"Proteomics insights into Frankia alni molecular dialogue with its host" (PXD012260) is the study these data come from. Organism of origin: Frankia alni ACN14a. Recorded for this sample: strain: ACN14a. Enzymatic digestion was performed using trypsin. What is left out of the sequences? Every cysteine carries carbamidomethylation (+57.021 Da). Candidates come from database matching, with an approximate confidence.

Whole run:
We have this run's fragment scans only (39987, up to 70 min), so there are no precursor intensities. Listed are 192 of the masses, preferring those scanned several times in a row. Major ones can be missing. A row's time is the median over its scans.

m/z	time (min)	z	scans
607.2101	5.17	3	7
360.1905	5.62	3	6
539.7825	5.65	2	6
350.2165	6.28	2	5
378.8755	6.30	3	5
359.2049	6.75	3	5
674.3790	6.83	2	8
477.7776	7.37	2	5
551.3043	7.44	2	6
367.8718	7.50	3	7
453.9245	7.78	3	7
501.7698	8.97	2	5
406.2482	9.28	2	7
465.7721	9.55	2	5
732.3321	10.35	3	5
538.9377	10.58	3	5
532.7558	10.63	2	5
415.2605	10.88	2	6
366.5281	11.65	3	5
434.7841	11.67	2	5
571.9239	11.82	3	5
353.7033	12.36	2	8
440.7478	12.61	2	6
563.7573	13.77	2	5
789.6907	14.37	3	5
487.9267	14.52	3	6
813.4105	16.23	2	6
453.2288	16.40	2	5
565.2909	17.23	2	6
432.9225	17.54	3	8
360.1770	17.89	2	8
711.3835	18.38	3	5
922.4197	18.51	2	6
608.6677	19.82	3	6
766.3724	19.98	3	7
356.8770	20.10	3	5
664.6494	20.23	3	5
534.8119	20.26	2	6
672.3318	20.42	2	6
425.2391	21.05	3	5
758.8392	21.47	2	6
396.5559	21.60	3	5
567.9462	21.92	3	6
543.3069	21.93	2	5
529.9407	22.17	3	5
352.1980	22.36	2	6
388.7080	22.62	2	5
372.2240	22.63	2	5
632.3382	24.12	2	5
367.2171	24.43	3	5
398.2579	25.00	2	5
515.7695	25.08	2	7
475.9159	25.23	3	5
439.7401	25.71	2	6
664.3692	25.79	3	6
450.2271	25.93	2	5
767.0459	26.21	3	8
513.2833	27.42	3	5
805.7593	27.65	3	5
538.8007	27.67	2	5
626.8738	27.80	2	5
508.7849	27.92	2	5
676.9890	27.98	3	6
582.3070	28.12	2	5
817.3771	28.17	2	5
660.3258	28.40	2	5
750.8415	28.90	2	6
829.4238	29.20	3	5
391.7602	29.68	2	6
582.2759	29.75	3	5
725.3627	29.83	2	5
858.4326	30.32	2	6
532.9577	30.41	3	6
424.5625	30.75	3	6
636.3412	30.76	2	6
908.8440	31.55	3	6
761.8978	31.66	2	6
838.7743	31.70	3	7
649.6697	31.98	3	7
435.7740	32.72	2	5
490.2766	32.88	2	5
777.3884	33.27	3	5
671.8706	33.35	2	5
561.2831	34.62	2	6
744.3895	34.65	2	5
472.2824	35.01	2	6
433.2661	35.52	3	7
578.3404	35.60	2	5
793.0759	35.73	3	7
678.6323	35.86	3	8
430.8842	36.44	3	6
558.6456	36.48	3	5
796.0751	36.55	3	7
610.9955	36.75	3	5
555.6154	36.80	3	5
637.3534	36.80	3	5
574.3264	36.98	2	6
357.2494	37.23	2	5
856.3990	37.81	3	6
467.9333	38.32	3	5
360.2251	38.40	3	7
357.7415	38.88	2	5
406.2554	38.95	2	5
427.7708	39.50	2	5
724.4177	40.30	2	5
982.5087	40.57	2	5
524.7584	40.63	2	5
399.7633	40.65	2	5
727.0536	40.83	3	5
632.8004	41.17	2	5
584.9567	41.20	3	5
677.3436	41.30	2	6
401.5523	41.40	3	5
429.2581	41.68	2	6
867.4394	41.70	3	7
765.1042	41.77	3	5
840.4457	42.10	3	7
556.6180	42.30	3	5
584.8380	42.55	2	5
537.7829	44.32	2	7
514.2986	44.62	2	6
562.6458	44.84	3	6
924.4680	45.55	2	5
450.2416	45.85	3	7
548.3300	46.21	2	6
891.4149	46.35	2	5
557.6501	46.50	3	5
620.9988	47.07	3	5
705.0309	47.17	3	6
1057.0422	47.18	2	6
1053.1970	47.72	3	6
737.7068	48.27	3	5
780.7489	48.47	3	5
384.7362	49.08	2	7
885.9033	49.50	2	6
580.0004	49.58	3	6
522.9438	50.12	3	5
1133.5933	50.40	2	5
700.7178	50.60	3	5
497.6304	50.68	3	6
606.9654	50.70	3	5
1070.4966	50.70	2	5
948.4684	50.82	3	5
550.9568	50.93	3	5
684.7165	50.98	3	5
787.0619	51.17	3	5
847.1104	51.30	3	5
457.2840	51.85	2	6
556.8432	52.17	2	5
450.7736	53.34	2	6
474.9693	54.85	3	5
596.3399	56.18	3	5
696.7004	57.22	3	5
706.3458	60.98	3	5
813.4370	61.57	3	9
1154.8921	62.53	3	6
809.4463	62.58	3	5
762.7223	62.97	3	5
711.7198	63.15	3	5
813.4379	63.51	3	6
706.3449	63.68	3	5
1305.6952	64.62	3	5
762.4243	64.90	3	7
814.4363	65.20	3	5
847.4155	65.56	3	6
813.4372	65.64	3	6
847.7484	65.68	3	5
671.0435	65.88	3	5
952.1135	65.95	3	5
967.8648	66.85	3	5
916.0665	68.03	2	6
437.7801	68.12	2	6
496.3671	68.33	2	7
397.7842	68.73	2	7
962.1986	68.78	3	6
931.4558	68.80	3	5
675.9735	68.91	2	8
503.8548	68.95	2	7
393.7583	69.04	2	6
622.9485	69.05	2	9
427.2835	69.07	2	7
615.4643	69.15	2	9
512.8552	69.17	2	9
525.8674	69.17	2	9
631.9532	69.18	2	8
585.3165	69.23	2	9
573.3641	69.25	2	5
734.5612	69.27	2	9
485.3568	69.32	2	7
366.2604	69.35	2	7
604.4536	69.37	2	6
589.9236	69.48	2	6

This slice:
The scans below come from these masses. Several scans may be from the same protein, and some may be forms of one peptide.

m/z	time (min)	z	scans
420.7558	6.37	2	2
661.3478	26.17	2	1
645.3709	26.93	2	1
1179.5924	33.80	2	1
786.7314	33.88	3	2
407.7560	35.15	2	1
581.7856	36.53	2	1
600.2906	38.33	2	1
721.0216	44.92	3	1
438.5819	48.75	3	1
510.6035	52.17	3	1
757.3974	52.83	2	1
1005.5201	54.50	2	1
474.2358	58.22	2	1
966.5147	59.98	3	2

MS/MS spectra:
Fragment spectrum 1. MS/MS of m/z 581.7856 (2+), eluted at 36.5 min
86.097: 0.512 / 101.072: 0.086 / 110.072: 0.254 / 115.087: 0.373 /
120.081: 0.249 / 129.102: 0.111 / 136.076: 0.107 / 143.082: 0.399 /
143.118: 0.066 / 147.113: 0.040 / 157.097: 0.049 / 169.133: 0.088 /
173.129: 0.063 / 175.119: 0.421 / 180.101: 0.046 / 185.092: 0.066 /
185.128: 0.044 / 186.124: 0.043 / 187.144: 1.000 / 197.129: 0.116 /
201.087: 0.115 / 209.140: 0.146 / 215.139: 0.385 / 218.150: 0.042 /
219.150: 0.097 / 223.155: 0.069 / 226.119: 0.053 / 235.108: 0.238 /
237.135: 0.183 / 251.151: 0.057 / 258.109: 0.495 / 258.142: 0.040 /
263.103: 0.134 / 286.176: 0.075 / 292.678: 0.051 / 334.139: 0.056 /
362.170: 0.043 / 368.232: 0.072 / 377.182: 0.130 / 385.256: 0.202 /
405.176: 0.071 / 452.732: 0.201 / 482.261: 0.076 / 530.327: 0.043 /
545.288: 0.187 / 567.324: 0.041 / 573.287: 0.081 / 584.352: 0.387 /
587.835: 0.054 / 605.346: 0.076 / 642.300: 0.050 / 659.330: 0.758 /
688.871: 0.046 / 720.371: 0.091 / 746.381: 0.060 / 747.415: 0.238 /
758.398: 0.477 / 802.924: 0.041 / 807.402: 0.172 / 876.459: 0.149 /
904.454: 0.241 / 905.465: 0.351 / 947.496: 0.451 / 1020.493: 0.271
Putative peptide: AADFVNCPLR 99%
From: PD-(D/E)XK endonuclease-like domain-containing protein (FRAAL2865, Q0RLU5)
Annotation: {"y1": 175.119, "y3": 385.256, "y4": 545.288, "y5": 659.330, "y6": 758.398, "y7": 905.465, "y8": 1020.493, "b2": 143.082, "b3": 258.109, "b4": 405.176, "y3-17": 368.232, "y5-17": 642.300, "a2": 115.087, "a4": 377.182, "DF-28 internal": 235.108, "DF internal": 263.103, "ADF internal": 334.139, "DFV internal": 362.170, "imm. L/I": 86.097, "imm. F": 120.081}
Another precursor seems to contribute: TLAEYPQIAR, 2+, precursor 581.32. Ions: b2 215.139, b3 286.176, y5 584.352, y6 747.415, y7 876.459, y8 947.496

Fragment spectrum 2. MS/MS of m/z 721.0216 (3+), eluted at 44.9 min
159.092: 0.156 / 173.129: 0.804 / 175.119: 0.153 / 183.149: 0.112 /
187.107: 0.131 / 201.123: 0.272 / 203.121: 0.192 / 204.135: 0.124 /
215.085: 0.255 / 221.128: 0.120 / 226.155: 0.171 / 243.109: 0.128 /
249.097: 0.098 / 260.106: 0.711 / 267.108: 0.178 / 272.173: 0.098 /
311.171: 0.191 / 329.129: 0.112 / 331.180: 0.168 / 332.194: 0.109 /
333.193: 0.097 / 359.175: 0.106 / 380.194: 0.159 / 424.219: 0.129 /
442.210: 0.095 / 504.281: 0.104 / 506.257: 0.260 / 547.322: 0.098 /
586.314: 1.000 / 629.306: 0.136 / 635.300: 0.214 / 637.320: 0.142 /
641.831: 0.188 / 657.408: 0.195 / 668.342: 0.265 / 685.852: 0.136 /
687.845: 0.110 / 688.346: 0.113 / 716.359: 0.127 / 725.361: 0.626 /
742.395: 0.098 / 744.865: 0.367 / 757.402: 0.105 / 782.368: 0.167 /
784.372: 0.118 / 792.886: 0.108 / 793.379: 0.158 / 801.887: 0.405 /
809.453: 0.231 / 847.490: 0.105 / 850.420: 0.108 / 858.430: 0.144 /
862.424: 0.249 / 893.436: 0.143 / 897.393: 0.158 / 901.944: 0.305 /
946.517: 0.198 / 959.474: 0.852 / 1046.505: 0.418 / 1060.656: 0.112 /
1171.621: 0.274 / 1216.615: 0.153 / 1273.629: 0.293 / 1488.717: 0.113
Putative peptide: AGMVSLNGGTGGLSPHGPFGGYK 99%
From: Aldehyde dehydrogenase (FRAAL4196, Q0RI34)
Annotation: {"y4": 424.219, "y6": 668.342, "y7": 725.361, "y8": 862.424, "y9": 959.474, "y10": 1046.505, "y12": 1216.615, "y13": 1273.629, "y13^2": 637.320, "y14^2": 687.845, "y15^2": 716.359, "y16": 1488.717, "y16^2": 744.865, "y17^2": 801.887, "y18^2": 858.430, "y19^2": 901.944, "b3": 260.106, "b4": 359.175, "y17-18^2": 792.886, "y17-17^2": 793.379, "y19-17^2": 893.436, "a4": 331.180, "SL-28 internal": 173.129, "VS internal": 187.107, "SL internal": 201.123, "y14^2 M+1": 688.346}

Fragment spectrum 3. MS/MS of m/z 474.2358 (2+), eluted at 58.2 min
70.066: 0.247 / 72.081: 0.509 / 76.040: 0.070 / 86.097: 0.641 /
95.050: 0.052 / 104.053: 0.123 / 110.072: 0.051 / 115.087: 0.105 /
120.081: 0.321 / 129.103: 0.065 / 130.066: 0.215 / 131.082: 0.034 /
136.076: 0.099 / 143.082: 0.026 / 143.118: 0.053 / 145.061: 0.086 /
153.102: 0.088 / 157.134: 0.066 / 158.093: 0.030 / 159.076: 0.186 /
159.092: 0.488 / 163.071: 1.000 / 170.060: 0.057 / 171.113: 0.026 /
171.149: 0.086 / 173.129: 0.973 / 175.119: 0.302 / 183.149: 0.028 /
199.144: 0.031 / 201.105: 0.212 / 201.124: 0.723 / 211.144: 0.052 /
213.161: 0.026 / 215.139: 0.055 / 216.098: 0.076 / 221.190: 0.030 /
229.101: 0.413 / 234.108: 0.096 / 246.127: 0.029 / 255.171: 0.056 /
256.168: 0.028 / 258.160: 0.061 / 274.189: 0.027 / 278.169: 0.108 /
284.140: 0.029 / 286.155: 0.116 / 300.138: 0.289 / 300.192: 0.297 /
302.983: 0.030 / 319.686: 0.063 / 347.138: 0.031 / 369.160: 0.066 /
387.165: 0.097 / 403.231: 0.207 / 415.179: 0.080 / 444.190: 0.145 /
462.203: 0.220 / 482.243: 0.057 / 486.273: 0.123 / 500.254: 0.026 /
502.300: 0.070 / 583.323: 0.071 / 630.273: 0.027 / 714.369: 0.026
Putative peptide: SLVWPMASG 99%
From: Aldehyde dehydrogenase (FRAAL4196, Q0RI34)
Annotation: {"y1": 76.040, "y2": 163.071, "y3": 234.108, "y5": 462.203, "b2": 201.124, "b3": 300.192, "b4": 486.273, "b5": 583.323, "b6": 714.369, "y2-18": 145.061, "y3-18": 216.098, "y4-18": 347.138, "y5-18": 444.190, "y6-18": 630.273, "a2": 173.129, "AS-28 internal": 131.082, "AS internal": 159.076, "PM-28 internal": 201.105, "LV internal": 213.161, "PM internal": 229.101, "VW-28 internal": 258.160, "WP internal": 284.140, "VW internal": 286.155, "PMA internal": 300.138, "WPM internal": 415.179, "imm. P": 70.066, "imm. V": 72.081, "imm. L/I": 86.097, "imm. M": 104.053, "imm. W": 159.092}

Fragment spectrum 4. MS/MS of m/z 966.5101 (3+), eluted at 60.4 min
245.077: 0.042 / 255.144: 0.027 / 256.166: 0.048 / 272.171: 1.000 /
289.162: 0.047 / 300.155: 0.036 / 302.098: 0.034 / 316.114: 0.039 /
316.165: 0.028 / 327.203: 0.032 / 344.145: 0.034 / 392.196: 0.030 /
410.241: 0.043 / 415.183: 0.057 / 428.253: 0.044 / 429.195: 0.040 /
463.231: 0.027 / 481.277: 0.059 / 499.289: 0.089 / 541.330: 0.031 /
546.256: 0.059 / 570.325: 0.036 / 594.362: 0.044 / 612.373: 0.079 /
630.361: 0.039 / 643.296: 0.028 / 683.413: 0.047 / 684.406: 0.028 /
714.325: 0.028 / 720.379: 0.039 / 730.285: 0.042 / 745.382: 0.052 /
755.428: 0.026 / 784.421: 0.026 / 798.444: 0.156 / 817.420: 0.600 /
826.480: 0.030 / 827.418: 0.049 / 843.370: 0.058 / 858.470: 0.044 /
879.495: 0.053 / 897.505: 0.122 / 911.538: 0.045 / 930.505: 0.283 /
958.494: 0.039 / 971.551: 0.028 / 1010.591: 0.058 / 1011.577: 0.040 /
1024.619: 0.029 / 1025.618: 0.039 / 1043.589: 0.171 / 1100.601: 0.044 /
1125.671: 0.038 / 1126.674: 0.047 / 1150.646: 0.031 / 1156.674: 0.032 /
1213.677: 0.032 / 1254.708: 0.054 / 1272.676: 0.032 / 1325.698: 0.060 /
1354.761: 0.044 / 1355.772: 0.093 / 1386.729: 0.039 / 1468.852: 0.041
Putative peptide: no confident match
Several fragments fit a peptide of similar m/z: APFFLTQTLLPLLADGGR, 2+, precursor 965.55. Ions: y3 289.162, b3 316.165, b4 463.231, y8 798.444, y10 1024.619, y13 1354.761

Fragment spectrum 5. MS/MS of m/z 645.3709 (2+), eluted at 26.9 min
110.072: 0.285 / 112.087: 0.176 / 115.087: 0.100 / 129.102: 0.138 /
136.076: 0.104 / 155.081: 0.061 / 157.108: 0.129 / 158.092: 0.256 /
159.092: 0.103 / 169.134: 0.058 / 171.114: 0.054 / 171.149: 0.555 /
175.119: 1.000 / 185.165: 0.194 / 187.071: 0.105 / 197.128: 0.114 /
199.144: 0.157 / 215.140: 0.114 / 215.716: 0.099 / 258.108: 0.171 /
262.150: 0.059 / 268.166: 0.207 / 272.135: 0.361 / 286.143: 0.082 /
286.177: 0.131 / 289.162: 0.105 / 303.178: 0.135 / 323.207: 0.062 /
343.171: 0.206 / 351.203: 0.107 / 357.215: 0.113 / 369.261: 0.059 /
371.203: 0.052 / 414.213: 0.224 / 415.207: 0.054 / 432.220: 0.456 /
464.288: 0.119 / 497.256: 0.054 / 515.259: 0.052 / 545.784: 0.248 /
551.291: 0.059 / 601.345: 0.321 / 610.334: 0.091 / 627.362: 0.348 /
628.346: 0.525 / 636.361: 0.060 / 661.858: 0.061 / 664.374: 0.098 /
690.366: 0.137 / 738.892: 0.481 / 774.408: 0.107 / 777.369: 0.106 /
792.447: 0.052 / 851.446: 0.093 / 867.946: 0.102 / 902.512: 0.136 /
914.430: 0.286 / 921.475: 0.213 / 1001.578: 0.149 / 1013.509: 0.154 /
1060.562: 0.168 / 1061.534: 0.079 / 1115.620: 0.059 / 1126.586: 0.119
Putative peptide: VIREQLYVGGR 99%
From: Aldehyde dehydrogenase (FRAAL4196, Q0RI34)
Annotation: {"y1": 175.119, "y3": 289.162, "y5": 551.291, "y6": 664.374, "y8": 921.475, "b3": 369.261, "b7": 902.512, "b8": 1001.578, "b10": 1115.620, "y1-18": 157.108, "y1-17": 158.092, "y3-17": 272.135, "y4-17": 371.203, "y9-17": 1060.562, "a2": 185.165, "parent-18^2": 636.361, "REQ internal": 414.213, "imm. R-17": 112.087, "imm. Y": 136.076}

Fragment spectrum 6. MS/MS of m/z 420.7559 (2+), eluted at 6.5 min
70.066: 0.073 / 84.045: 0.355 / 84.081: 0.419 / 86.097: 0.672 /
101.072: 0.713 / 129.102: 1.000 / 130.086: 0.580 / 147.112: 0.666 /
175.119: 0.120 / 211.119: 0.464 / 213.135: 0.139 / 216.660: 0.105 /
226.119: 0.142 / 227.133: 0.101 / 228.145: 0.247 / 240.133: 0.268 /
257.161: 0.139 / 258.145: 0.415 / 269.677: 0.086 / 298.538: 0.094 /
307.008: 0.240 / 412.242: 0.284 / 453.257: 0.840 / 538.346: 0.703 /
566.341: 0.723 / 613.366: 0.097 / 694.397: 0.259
Putative peptide: ARPQIQK 99%
From: Phosphatidylinositol phosphate synthase (FRAAL2132, Q0RNV5)
Annotation: {"y1": 147.112, "y5": 613.366, "b2": 228.145, "b4": 453.257, "b4^2": 227.133, "b5": 566.341, "b6": 694.397, "y1-18": 129.102, "y1-17": 130.086, "y2-18": 257.161, "y2-17": 258.145, "b2-17": 211.119, "a5": 538.346, "parent-17^2": 412.242, "PQ internal": 226.119, "imm. P": 70.066, "imm. Q-17": 84.045, "imm. K-17": 84.081, "imm. L/I": 86.097, "imm. Q": 101.072}

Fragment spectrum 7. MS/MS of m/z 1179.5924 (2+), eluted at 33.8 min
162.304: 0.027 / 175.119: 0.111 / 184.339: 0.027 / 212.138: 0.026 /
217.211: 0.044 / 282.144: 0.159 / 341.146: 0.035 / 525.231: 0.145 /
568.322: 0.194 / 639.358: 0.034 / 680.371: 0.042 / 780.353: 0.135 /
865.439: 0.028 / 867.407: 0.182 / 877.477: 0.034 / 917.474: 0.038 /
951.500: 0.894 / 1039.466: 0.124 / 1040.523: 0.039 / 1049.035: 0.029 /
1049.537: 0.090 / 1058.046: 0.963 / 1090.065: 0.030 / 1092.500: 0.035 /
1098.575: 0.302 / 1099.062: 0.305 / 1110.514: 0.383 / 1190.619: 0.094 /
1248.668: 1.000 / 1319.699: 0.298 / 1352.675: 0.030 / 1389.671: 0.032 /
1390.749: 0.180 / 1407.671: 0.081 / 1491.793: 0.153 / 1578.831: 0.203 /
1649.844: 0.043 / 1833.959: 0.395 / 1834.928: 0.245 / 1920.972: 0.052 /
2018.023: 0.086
Putative peptide: AGDPPSPSASTAAPTVPSGAAPAGPAR 99%
From: Phosphatidylinositol phosphate synthase (FRAAL2132, Q0RNV5)
Annotation: {"y1": 175.119, "y6": 568.322, "y7": 639.358, "y11": 951.500, "y14": 1248.668, "y15": 1319.699, "y16": 1390.749, "y17": 1491.793, "y18": 1578.831, "y19": 1649.844, "y21": 1833.959, "y21^2": 917.474, "y22": 1920.972, "y23": 2018.023, "y24^2": 1058.046, "b4": 341.146, "b6": 525.231, "b9": 780.353, "b12": 1039.466, "b13": 1110.514, "b16": 1407.671, "y24-18^2": 1049.035, "y24-17^2": 1049.537, "b13-18": 1092.500, "b16-18": 1389.671, "PPS internal": 282.144}

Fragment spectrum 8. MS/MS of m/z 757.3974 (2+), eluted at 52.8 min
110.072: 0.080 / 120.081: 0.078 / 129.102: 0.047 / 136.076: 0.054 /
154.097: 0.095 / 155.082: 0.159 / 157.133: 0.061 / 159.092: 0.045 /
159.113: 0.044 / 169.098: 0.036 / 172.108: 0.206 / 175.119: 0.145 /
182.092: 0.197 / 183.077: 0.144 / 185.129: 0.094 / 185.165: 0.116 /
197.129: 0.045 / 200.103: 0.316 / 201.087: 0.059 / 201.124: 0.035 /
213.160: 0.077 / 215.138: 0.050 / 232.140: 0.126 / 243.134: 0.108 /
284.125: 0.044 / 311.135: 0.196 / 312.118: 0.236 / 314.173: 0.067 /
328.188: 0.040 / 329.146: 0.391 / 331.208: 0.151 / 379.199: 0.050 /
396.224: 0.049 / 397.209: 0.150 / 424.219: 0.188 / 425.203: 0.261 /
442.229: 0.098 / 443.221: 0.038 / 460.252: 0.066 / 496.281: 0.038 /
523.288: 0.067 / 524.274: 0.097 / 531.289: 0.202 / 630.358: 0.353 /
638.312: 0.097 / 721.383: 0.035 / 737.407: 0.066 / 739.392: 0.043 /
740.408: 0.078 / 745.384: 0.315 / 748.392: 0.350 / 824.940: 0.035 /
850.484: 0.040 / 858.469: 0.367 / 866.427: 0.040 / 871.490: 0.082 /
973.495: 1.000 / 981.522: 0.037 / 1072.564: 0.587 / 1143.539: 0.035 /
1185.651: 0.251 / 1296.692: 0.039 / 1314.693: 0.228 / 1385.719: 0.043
Putative peptide: QAELVDLDVAEVGR 99%
From: Aldehyde dehydrogenase (FRAAL4196, Q0RI34)
Annotation: {"y1": 175.119, "y2": 232.140, "y3": 331.208, "y4": 460.252, "y5": 531.289, "y6": 630.358, "y7": 745.384, "y8": 858.469, "y9": 973.495, "y10": 1072.564, "y11": 1185.651, "y12": 1314.693, "y13": 1385.719, "b2": 200.103, "b3": 329.146, "b4": 442.229, "y4-17": 443.221, "y12-18": 1296.692, "b2-18": 182.092, "b2-17": 183.077, "b3-18": 311.135, "b3-17": 312.118, "b4-18": 424.219, "b4-17": 425.203, "b5-18": 523.288, "b5-17": 524.274, "b6-18": 638.312, "b8-18": 866.427, "a2": 172.108, "parent-18^2": 748.392, "LV-28 internal": 185.165, "AE internal": 201.087, "LV internal": 213.160, "EL-28 internal": 215.138, "EL internal": 243.134, "AEL internal": 314.173, "LVD internal": 328.188}

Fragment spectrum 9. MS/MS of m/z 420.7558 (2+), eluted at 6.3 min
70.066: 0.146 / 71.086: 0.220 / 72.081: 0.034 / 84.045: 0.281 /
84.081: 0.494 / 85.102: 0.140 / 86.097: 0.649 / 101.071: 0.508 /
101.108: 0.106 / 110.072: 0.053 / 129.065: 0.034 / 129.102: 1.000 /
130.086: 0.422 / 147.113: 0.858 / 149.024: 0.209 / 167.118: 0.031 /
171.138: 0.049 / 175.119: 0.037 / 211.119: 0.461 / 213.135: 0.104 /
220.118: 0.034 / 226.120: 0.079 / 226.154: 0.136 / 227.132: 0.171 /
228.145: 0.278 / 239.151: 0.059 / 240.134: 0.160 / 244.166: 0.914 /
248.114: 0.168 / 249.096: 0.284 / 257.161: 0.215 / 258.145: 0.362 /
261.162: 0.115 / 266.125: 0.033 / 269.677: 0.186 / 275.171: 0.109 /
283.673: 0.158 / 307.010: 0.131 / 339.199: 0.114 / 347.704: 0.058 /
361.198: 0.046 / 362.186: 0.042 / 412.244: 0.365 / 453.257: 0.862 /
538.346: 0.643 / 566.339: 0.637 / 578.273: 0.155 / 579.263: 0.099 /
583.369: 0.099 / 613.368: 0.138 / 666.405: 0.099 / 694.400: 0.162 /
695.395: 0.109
Same precursor as scan 6 and at about the same time. Shared peaks include scan 6's b2, b4, b4^2, b5, b6, y1 and y5.
Putative peptide: ARPQIQK 98%
From: Phosphatidylinositol phosphate synthase (FRAAL2132, Q0RNV5)
Annotation: {"y1": 147.113, "y2": 275.171, "y5": 613.368, "b2": 228.145, "b4": 453.257, "b4^2": 227.132, "b5": 566.339, "b5^2": 283.673, "b6": 694.400, "b6^2": 347.704, "y1-18": 129.102, "y1-17": 130.086, "y2-18": 257.161, "y2-17": 258.145, "b2-17": 211.119, "a5": 538.346, "a6": 666.405, "parent-17^2": 412.244, "PQ internal": 226.120, "imm. P": 70.066, "imm. Q-17": 84.045, "imm. K-17": 84.081, "imm. L/I": 86.097, "imm. Q": 101.071, "imm. K": 101.108}

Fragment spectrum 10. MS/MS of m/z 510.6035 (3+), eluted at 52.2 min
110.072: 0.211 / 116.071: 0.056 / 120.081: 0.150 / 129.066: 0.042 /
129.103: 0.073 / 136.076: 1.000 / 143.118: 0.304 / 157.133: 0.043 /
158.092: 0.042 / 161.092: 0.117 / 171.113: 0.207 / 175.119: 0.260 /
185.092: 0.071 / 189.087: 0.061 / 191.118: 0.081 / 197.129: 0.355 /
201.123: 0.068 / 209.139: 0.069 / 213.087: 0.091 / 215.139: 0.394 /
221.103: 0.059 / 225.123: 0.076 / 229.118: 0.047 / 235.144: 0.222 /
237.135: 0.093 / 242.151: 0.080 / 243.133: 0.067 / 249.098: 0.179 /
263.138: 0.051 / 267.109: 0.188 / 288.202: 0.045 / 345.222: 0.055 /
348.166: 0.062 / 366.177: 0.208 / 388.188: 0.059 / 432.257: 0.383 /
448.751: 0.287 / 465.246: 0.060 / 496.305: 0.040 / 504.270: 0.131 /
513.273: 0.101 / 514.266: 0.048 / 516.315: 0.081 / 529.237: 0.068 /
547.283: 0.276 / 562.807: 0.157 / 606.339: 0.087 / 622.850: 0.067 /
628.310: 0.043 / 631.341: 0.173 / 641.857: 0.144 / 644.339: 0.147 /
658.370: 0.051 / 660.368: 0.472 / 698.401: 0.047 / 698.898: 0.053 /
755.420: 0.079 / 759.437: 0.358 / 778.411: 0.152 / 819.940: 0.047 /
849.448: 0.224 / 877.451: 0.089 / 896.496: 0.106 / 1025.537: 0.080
Putative peptide: ELYVEHVLDSGLR 99%
From: PD-(D/E)XK endonuclease-like domain-containing protein (FRAAL2865, Q0RLU5)
Annotation: {"y1": 175.119, "y2": 288.202, "y3": 345.222, "y4": 432.257, "y5": 547.283, "y6": 660.368, "y7": 759.437, "y8": 896.496, "y8^2": 448.751, "y9": 1025.537, "y9^2": 513.273, "y10^2": 562.807, "y11^2": 644.339, "b2": 243.133, "y1-17": 158.092, "y9-18^2": 504.270, "b2-18": 225.123, "b3-18": 388.188, "a2": 215.139, "VE-28 internal": 201.123, "HV-28 internal": 209.139, "VE internal": 229.118, "YV-28 internal": 235.144, "HV internal": 237.135, "EH-18 internal": 249.098, "YV internal": 263.138, "EH internal": 267.109, "VEH-18 internal": 348.166, "VEH internal": 366.177, "VEHV internal": 465.246, "YVEH internal": 529.237, "imm. H": 110.072, "imm. Y": 136.076}
Another precursor seems to contribute: GLAFDELVR, 2+, precursor 510.28. Ions: b2 171.113, b3 242.151, y4 516.315, y5 631.341, y6 778.411, y7 849.448

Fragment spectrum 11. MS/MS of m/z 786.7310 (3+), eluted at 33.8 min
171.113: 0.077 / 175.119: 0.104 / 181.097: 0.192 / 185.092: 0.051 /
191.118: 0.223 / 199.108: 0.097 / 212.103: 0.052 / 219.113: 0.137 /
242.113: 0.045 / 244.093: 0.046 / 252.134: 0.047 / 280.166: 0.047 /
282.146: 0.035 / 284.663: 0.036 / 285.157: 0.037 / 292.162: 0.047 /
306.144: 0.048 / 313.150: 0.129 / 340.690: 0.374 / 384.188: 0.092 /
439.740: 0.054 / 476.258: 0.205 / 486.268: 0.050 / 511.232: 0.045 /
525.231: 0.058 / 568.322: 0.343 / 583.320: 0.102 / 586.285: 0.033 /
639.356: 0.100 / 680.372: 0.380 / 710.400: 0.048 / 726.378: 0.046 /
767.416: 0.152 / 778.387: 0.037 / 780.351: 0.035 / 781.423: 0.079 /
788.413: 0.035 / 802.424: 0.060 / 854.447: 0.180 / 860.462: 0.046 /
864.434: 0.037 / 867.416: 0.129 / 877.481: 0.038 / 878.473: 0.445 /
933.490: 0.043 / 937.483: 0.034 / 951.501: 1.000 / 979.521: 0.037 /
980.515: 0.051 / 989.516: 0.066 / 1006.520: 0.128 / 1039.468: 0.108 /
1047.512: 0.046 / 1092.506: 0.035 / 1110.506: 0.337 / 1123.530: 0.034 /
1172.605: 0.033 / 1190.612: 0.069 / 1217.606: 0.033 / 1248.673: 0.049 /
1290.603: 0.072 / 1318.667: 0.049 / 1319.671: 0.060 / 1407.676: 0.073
Same neutral mass as scan 7, in a different charge state and at about the same time. The peaks in common include scan 7's b12, b13, b16, y1, y6, y7, y11 and y14.
Putative peptide: AGDPPSPSASTAAPTVPSGAAPAGPAR 90%
From: Phosphatidylinositol phosphate synthase (FRAAL2132, Q0RNV5)
Annotation: {"y1": 175.119, "y6": 568.322, "y6^2": 284.663, "y7": 639.356, "y8": 710.400, "y9": 767.416, "y10": 854.447, "y11": 951.501, "y11^2": 476.258, "y14": 1248.673, "b3": 244.093, "b6": 525.231, "b9": 780.351, "b12": 1039.468, "b13": 1110.506, "b16": 1407.676, "y11-18": 933.490, "b13-18": 1092.506, "b15-18": 1290.603, "PT-28 internal": 171.113, "PT-18 internal": 181.097, "PS internal": 185.092, "PT internal": 199.108, "PSG internal": 242.113, "PPS internal": 282.146, "PSGA internal": 313.150, "PSGAA internal": 384.188}

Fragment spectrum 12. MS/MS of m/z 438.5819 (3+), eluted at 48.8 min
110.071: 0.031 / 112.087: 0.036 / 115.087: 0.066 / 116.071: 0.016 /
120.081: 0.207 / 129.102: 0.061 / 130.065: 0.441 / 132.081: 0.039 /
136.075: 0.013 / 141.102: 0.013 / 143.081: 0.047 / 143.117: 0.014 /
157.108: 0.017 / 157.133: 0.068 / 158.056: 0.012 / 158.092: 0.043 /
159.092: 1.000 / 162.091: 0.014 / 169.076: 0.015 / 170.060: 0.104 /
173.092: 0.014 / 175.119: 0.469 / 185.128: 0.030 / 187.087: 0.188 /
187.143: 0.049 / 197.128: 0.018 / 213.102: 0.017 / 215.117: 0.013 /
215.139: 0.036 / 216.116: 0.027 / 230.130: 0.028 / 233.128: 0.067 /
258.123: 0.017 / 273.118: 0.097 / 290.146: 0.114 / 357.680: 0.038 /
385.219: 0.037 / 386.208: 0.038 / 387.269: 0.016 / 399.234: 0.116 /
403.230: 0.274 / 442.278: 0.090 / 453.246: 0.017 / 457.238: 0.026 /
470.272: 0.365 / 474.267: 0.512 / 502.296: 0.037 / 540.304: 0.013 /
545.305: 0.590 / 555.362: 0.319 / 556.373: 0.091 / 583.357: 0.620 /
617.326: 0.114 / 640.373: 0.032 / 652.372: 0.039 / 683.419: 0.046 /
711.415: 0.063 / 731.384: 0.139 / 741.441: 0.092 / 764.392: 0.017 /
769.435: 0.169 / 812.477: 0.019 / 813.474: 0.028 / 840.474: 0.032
Putative peptide: RIEALWAAIDR 99%
From: PD-(D/E)XK endonuclease-like domain-containing protein (FRAAL2865, Q0RLU5)
Annotation: {"y1": 175.119, "y2": 290.146, "y3": 403.230, "y4": 474.267, "y5": 545.305, "y6": 731.384, "b3": 399.234, "b4": 470.272, "b5": 583.357, "b6": 769.435, "b6^2": 385.219, "b7": 840.474, "y1-18": 157.108, "y1-17": 158.092, "y2-17": 273.118, "y3-17": 386.208, "y4-17": 457.238, "y6-17^2": 357.680, "b4-17": 453.246, "a4": 442.278, "a5": 555.362, "a6": 741.441, "a7": 812.477, "AA-28 internal": 115.087, "AA internal": 143.081, "AL-28 internal": 157.133, "AL internal": 185.128, "WA-28 internal": 230.130, "WA internal": 258.123, "imm. R-17": 112.087, "imm. W": 159.092}

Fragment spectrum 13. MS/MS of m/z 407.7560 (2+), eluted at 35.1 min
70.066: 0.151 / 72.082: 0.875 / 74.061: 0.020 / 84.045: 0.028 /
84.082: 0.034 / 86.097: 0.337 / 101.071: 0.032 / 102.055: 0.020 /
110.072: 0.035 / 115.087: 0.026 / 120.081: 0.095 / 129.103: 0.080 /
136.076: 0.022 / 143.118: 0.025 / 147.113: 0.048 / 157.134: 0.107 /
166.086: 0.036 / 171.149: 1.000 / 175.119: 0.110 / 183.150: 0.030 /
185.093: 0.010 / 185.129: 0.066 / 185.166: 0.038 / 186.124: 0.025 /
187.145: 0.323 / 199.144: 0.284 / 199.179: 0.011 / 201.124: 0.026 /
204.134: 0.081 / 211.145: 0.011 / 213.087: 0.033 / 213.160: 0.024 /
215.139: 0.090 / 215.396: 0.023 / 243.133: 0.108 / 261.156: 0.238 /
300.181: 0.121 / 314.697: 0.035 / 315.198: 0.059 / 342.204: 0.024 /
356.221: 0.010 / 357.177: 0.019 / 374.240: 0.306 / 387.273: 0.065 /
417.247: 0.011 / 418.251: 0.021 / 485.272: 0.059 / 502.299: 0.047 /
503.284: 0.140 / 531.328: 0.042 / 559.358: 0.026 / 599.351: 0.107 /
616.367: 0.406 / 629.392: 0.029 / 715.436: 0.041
Putative peptide: VVLELGGK 99%
From: Aldehyde dehydrogenase (FRAAL4196, Q0RI34)
Annotation: {"y1": 147.113, "y2": 204.134, "y3": 261.156, "y4": 374.240, "y5": 503.284, "y6": 616.367, "y7": 715.436, "b2": 199.144, "y1-18": 129.103, "y2-18": 186.124, "y5-18": 485.272, "a2": 171.149, "VL-28 internal": 185.166, "VL internal": 213.160, "LE-28 internal": 215.139, "LE internal": 243.133, "VLE internal": 342.204, "LEL internal": 356.221, "ELGG internal": 357.177, "imm. V": 72.082, "imm. E-18": 84.045, "imm. K-17": 84.082, "imm. L/I": 86.097, "imm. E": 102.055}

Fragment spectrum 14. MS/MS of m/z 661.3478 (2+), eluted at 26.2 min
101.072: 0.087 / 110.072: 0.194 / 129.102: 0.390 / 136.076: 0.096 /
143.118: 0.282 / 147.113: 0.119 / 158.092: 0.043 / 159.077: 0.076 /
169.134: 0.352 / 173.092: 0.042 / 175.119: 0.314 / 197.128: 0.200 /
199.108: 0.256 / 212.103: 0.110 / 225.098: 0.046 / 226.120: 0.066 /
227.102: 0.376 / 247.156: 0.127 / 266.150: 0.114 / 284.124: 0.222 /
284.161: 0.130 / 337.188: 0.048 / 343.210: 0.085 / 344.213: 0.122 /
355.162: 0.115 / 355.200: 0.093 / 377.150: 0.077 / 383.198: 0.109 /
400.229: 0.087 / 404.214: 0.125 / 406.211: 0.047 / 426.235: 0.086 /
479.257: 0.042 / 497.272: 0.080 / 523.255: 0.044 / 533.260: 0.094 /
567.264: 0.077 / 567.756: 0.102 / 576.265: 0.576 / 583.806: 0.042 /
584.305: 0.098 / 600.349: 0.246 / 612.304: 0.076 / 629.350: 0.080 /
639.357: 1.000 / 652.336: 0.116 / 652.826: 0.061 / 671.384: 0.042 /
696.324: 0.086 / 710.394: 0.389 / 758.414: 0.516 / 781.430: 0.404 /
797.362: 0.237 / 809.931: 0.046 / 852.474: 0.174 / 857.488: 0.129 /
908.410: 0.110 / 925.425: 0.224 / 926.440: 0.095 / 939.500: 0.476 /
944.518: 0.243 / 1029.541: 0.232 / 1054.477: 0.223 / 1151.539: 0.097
Putative peptide: DAPVSAAAPAAPAGR 99%
From: PD-(D/E)XK endonuclease-like domain-containing protein (FRAAL2865, Q0RLU5)
Annotation: {"y1": 175.119, "y4": 400.229, "y7": 639.357, "y8": 710.394, "y9": 781.430, "y10": 852.474, "y11": 939.500, "b3": 284.124, "b7": 612.304, "y1-17": 158.092, "b6-18": 523.255, "a2": 159.077, "a7": 584.305, "parent-18^2": 652.336, "PAG internal": 226.120, "PVS-18 internal": 266.150, "PVS internal": 284.161, "PAAP internal": 337.188, "APVS internal": 355.200, "PVSAA internal": 426.235, "PVSAAA internal": 497.272}
Another precursor seems to contribute: GLPEQTYEAGEK, 2+, precursor 661.32. Ions: y1 147.113, y4 404.214, y5 533.260, y6 696.324, y8 925.425

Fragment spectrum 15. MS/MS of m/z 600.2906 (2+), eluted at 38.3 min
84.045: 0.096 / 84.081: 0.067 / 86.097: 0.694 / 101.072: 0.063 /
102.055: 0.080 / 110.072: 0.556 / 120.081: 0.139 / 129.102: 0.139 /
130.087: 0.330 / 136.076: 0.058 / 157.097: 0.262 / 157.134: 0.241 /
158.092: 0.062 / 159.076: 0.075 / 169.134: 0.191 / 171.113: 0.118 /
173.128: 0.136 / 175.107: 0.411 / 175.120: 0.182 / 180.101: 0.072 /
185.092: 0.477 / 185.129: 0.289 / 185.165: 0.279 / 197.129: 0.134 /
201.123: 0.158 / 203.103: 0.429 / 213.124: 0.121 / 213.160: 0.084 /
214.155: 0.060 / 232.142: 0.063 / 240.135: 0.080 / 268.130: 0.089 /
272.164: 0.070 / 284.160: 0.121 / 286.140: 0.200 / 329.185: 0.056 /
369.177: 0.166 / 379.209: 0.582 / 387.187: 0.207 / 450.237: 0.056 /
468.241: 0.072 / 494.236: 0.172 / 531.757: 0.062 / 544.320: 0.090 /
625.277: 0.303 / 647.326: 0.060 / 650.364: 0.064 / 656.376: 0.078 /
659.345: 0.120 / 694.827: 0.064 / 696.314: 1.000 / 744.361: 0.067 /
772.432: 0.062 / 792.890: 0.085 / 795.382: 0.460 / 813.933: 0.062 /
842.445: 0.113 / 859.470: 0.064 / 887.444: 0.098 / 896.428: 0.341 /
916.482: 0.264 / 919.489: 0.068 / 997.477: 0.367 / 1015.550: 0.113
Putative peptide: TTTTVAMDFGR 99%
From: ATP/GTP-binding protein (FRAAL1145, Q0RRL0)
Annotation: {"y1": 175.120, "y2": 232.142, "y3": 379.209, "y4": 494.236, "y5": 625.277, "y6": 696.314, "y7": 795.382, "y8": 896.428, "y9": 997.477, "b2": 203.103, "y1-17": 158.092, "b2-18": 185.092, "b3-18": 286.140, "b4-18": 387.187, "a2": 175.107, "VA internal": 171.113, "TV-28 internal": 173.128, "TV internal": 201.123, "imm. F": 120.081}
Another precursor seems to contribute: ALVGSLDAQAVR, 2+, precursor 600.34. Ions: b2 185.129, y5 544.320, y6 659.345, y7 772.432, y9 916.482, y10 1015.550

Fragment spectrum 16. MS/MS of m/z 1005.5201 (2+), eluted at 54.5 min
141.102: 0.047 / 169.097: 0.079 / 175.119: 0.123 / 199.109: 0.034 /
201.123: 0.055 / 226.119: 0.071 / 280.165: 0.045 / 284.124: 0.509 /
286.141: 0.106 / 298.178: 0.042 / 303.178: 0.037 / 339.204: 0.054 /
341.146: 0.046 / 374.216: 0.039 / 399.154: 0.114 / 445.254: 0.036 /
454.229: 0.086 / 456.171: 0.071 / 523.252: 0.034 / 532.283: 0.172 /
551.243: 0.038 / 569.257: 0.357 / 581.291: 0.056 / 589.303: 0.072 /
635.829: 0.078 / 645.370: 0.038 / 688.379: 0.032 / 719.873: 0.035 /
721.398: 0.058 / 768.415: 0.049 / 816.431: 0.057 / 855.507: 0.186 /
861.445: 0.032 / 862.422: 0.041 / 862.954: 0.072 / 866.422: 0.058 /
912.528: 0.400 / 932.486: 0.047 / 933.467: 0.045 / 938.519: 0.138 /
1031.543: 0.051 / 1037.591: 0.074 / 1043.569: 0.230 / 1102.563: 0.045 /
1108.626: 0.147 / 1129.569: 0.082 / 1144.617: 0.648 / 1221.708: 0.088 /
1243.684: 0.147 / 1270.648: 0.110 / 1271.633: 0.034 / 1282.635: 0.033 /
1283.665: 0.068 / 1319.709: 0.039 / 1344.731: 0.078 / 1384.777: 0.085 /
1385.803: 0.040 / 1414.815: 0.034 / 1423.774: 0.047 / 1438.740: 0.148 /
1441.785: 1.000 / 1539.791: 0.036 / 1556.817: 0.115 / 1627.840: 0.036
Putative peptide: IGDPADPTVTMGPLISAAQR 99%
From: Aldehyde dehydrogenase (FRAAL4196, Q0RI34)
Annotation: {"y1": 175.119, "y2": 303.178, "y3": 374.216, "y4": 445.254, "y5": 532.283, "y6": 645.370, "y8": 855.507, "y9": 912.528, "y10": 1043.569, "y11": 1144.617, "y12": 1243.684, "y13": 1344.731, "y14": 1441.785, "y14^2": 721.398, "y15": 1556.817, "y16": 1627.840, "y17^2": 862.954, "b3": 286.141, "b5": 454.229, "b6": 569.257, "b9": 866.422, "y14-18": 1423.774, "y15-17": 1539.791, "b6-18": 551.243, "PA-28 internal": 141.102, "PA internal": 169.097, "PT internal": 199.109, "PTV-18 internal": 280.165, "DPA internal": 284.124, "PTV internal": 298.178, "GDPA internal": 341.146, "DPAD internal": 399.154, "PADPTV internal": 581.291}
Another precursor seems to contribute: TVSPQLYIAVGISGAIQHR, 2+, precursor 1005.56. Ions: b2 201.123, y7 768.415, y9 938.519, y10 1037.591, y11 1108.626, y12 1221.708, y13 1384.777

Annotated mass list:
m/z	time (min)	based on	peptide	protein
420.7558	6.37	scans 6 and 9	ARPQIQK	Phosphatidylinositol phosphate synthase (Q0RNV5)
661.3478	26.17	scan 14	DAPVSAAAPAAPAGR	PD-(D/E)XK endonuclease-like domain-containing protein (Q0RLU5)
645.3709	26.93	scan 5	VIREQLYVGGR	Aldehyde dehydrogenase (Q0RI34)
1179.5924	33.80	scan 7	AGDPPSPSASTAAPTVPSGAAPAGPAR	Phosphatidylinositol phosphate synthase (Q0RNV5)
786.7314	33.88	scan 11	AGDPPSPSASTAAPTVPSGAAPAGPAR	Phosphatidylinositol phosphate synthase (Q0RNV5)
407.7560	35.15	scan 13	VVLELGGK	Aldehyde dehydrogenase (Q0RI34)
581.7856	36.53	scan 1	AADFVNCPLR	PD-(D/E)XK endonuclease-like domain-containing protein (Q0RLU5)
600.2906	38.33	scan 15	TTTTVAMDFGR	ATP/GTP-binding protein (Q0RRL0)
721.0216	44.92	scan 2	AGMVSLNGGTGGLSPHGPFGGYK	Aldehyde dehydrogenase (Q0RI34)
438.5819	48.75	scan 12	RIEALWAAIDR	PD-(D/E)XK endonuclease-like domain-containing protein (Q0RLU5)
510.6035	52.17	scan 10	ELYVEHVLDSGLR	PD-(D/E)XK endonuclease-like domain-containing protein (Q0RLU5)
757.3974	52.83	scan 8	QAELVDLDVAEVGR	Aldehyde dehydrogenase (Q0RI34)
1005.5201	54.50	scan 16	IGDPADPTVTMGPLISAAQR	Aldehyde dehydrogenase (Q0RI34)
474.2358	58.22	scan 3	SLVWPMASG	Aldehyde dehydrogenase (Q0RI34)
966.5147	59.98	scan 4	no label	-

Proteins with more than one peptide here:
- Scans 1, 10, 12 and 14: 4 peptides of PD-(D/E)XK endonuclease-like domain-containing protein (FRAAL2865, Q0RLU5). These scans cover residues 14-28, 56-65, 165-177 and 263-273 of its 328 residues.
- Scans 2, 3, 5, 8, 13 and 16: 6 peptides of Aldehyde dehydrogenase (FRAAL4196, Q0RI34). These scans cover residues 2-12, 83-96, 253-260, 319-338, 438-460 and 481-489 of its 489 residues.
- Scans 6, 7, 9 and 11: 2 peptides of Phosphatidylinositol phosphate synthase (FRAAL2132, Q0RNV5). These scans cover residues 6-12 and 201-227 of its 229 residues.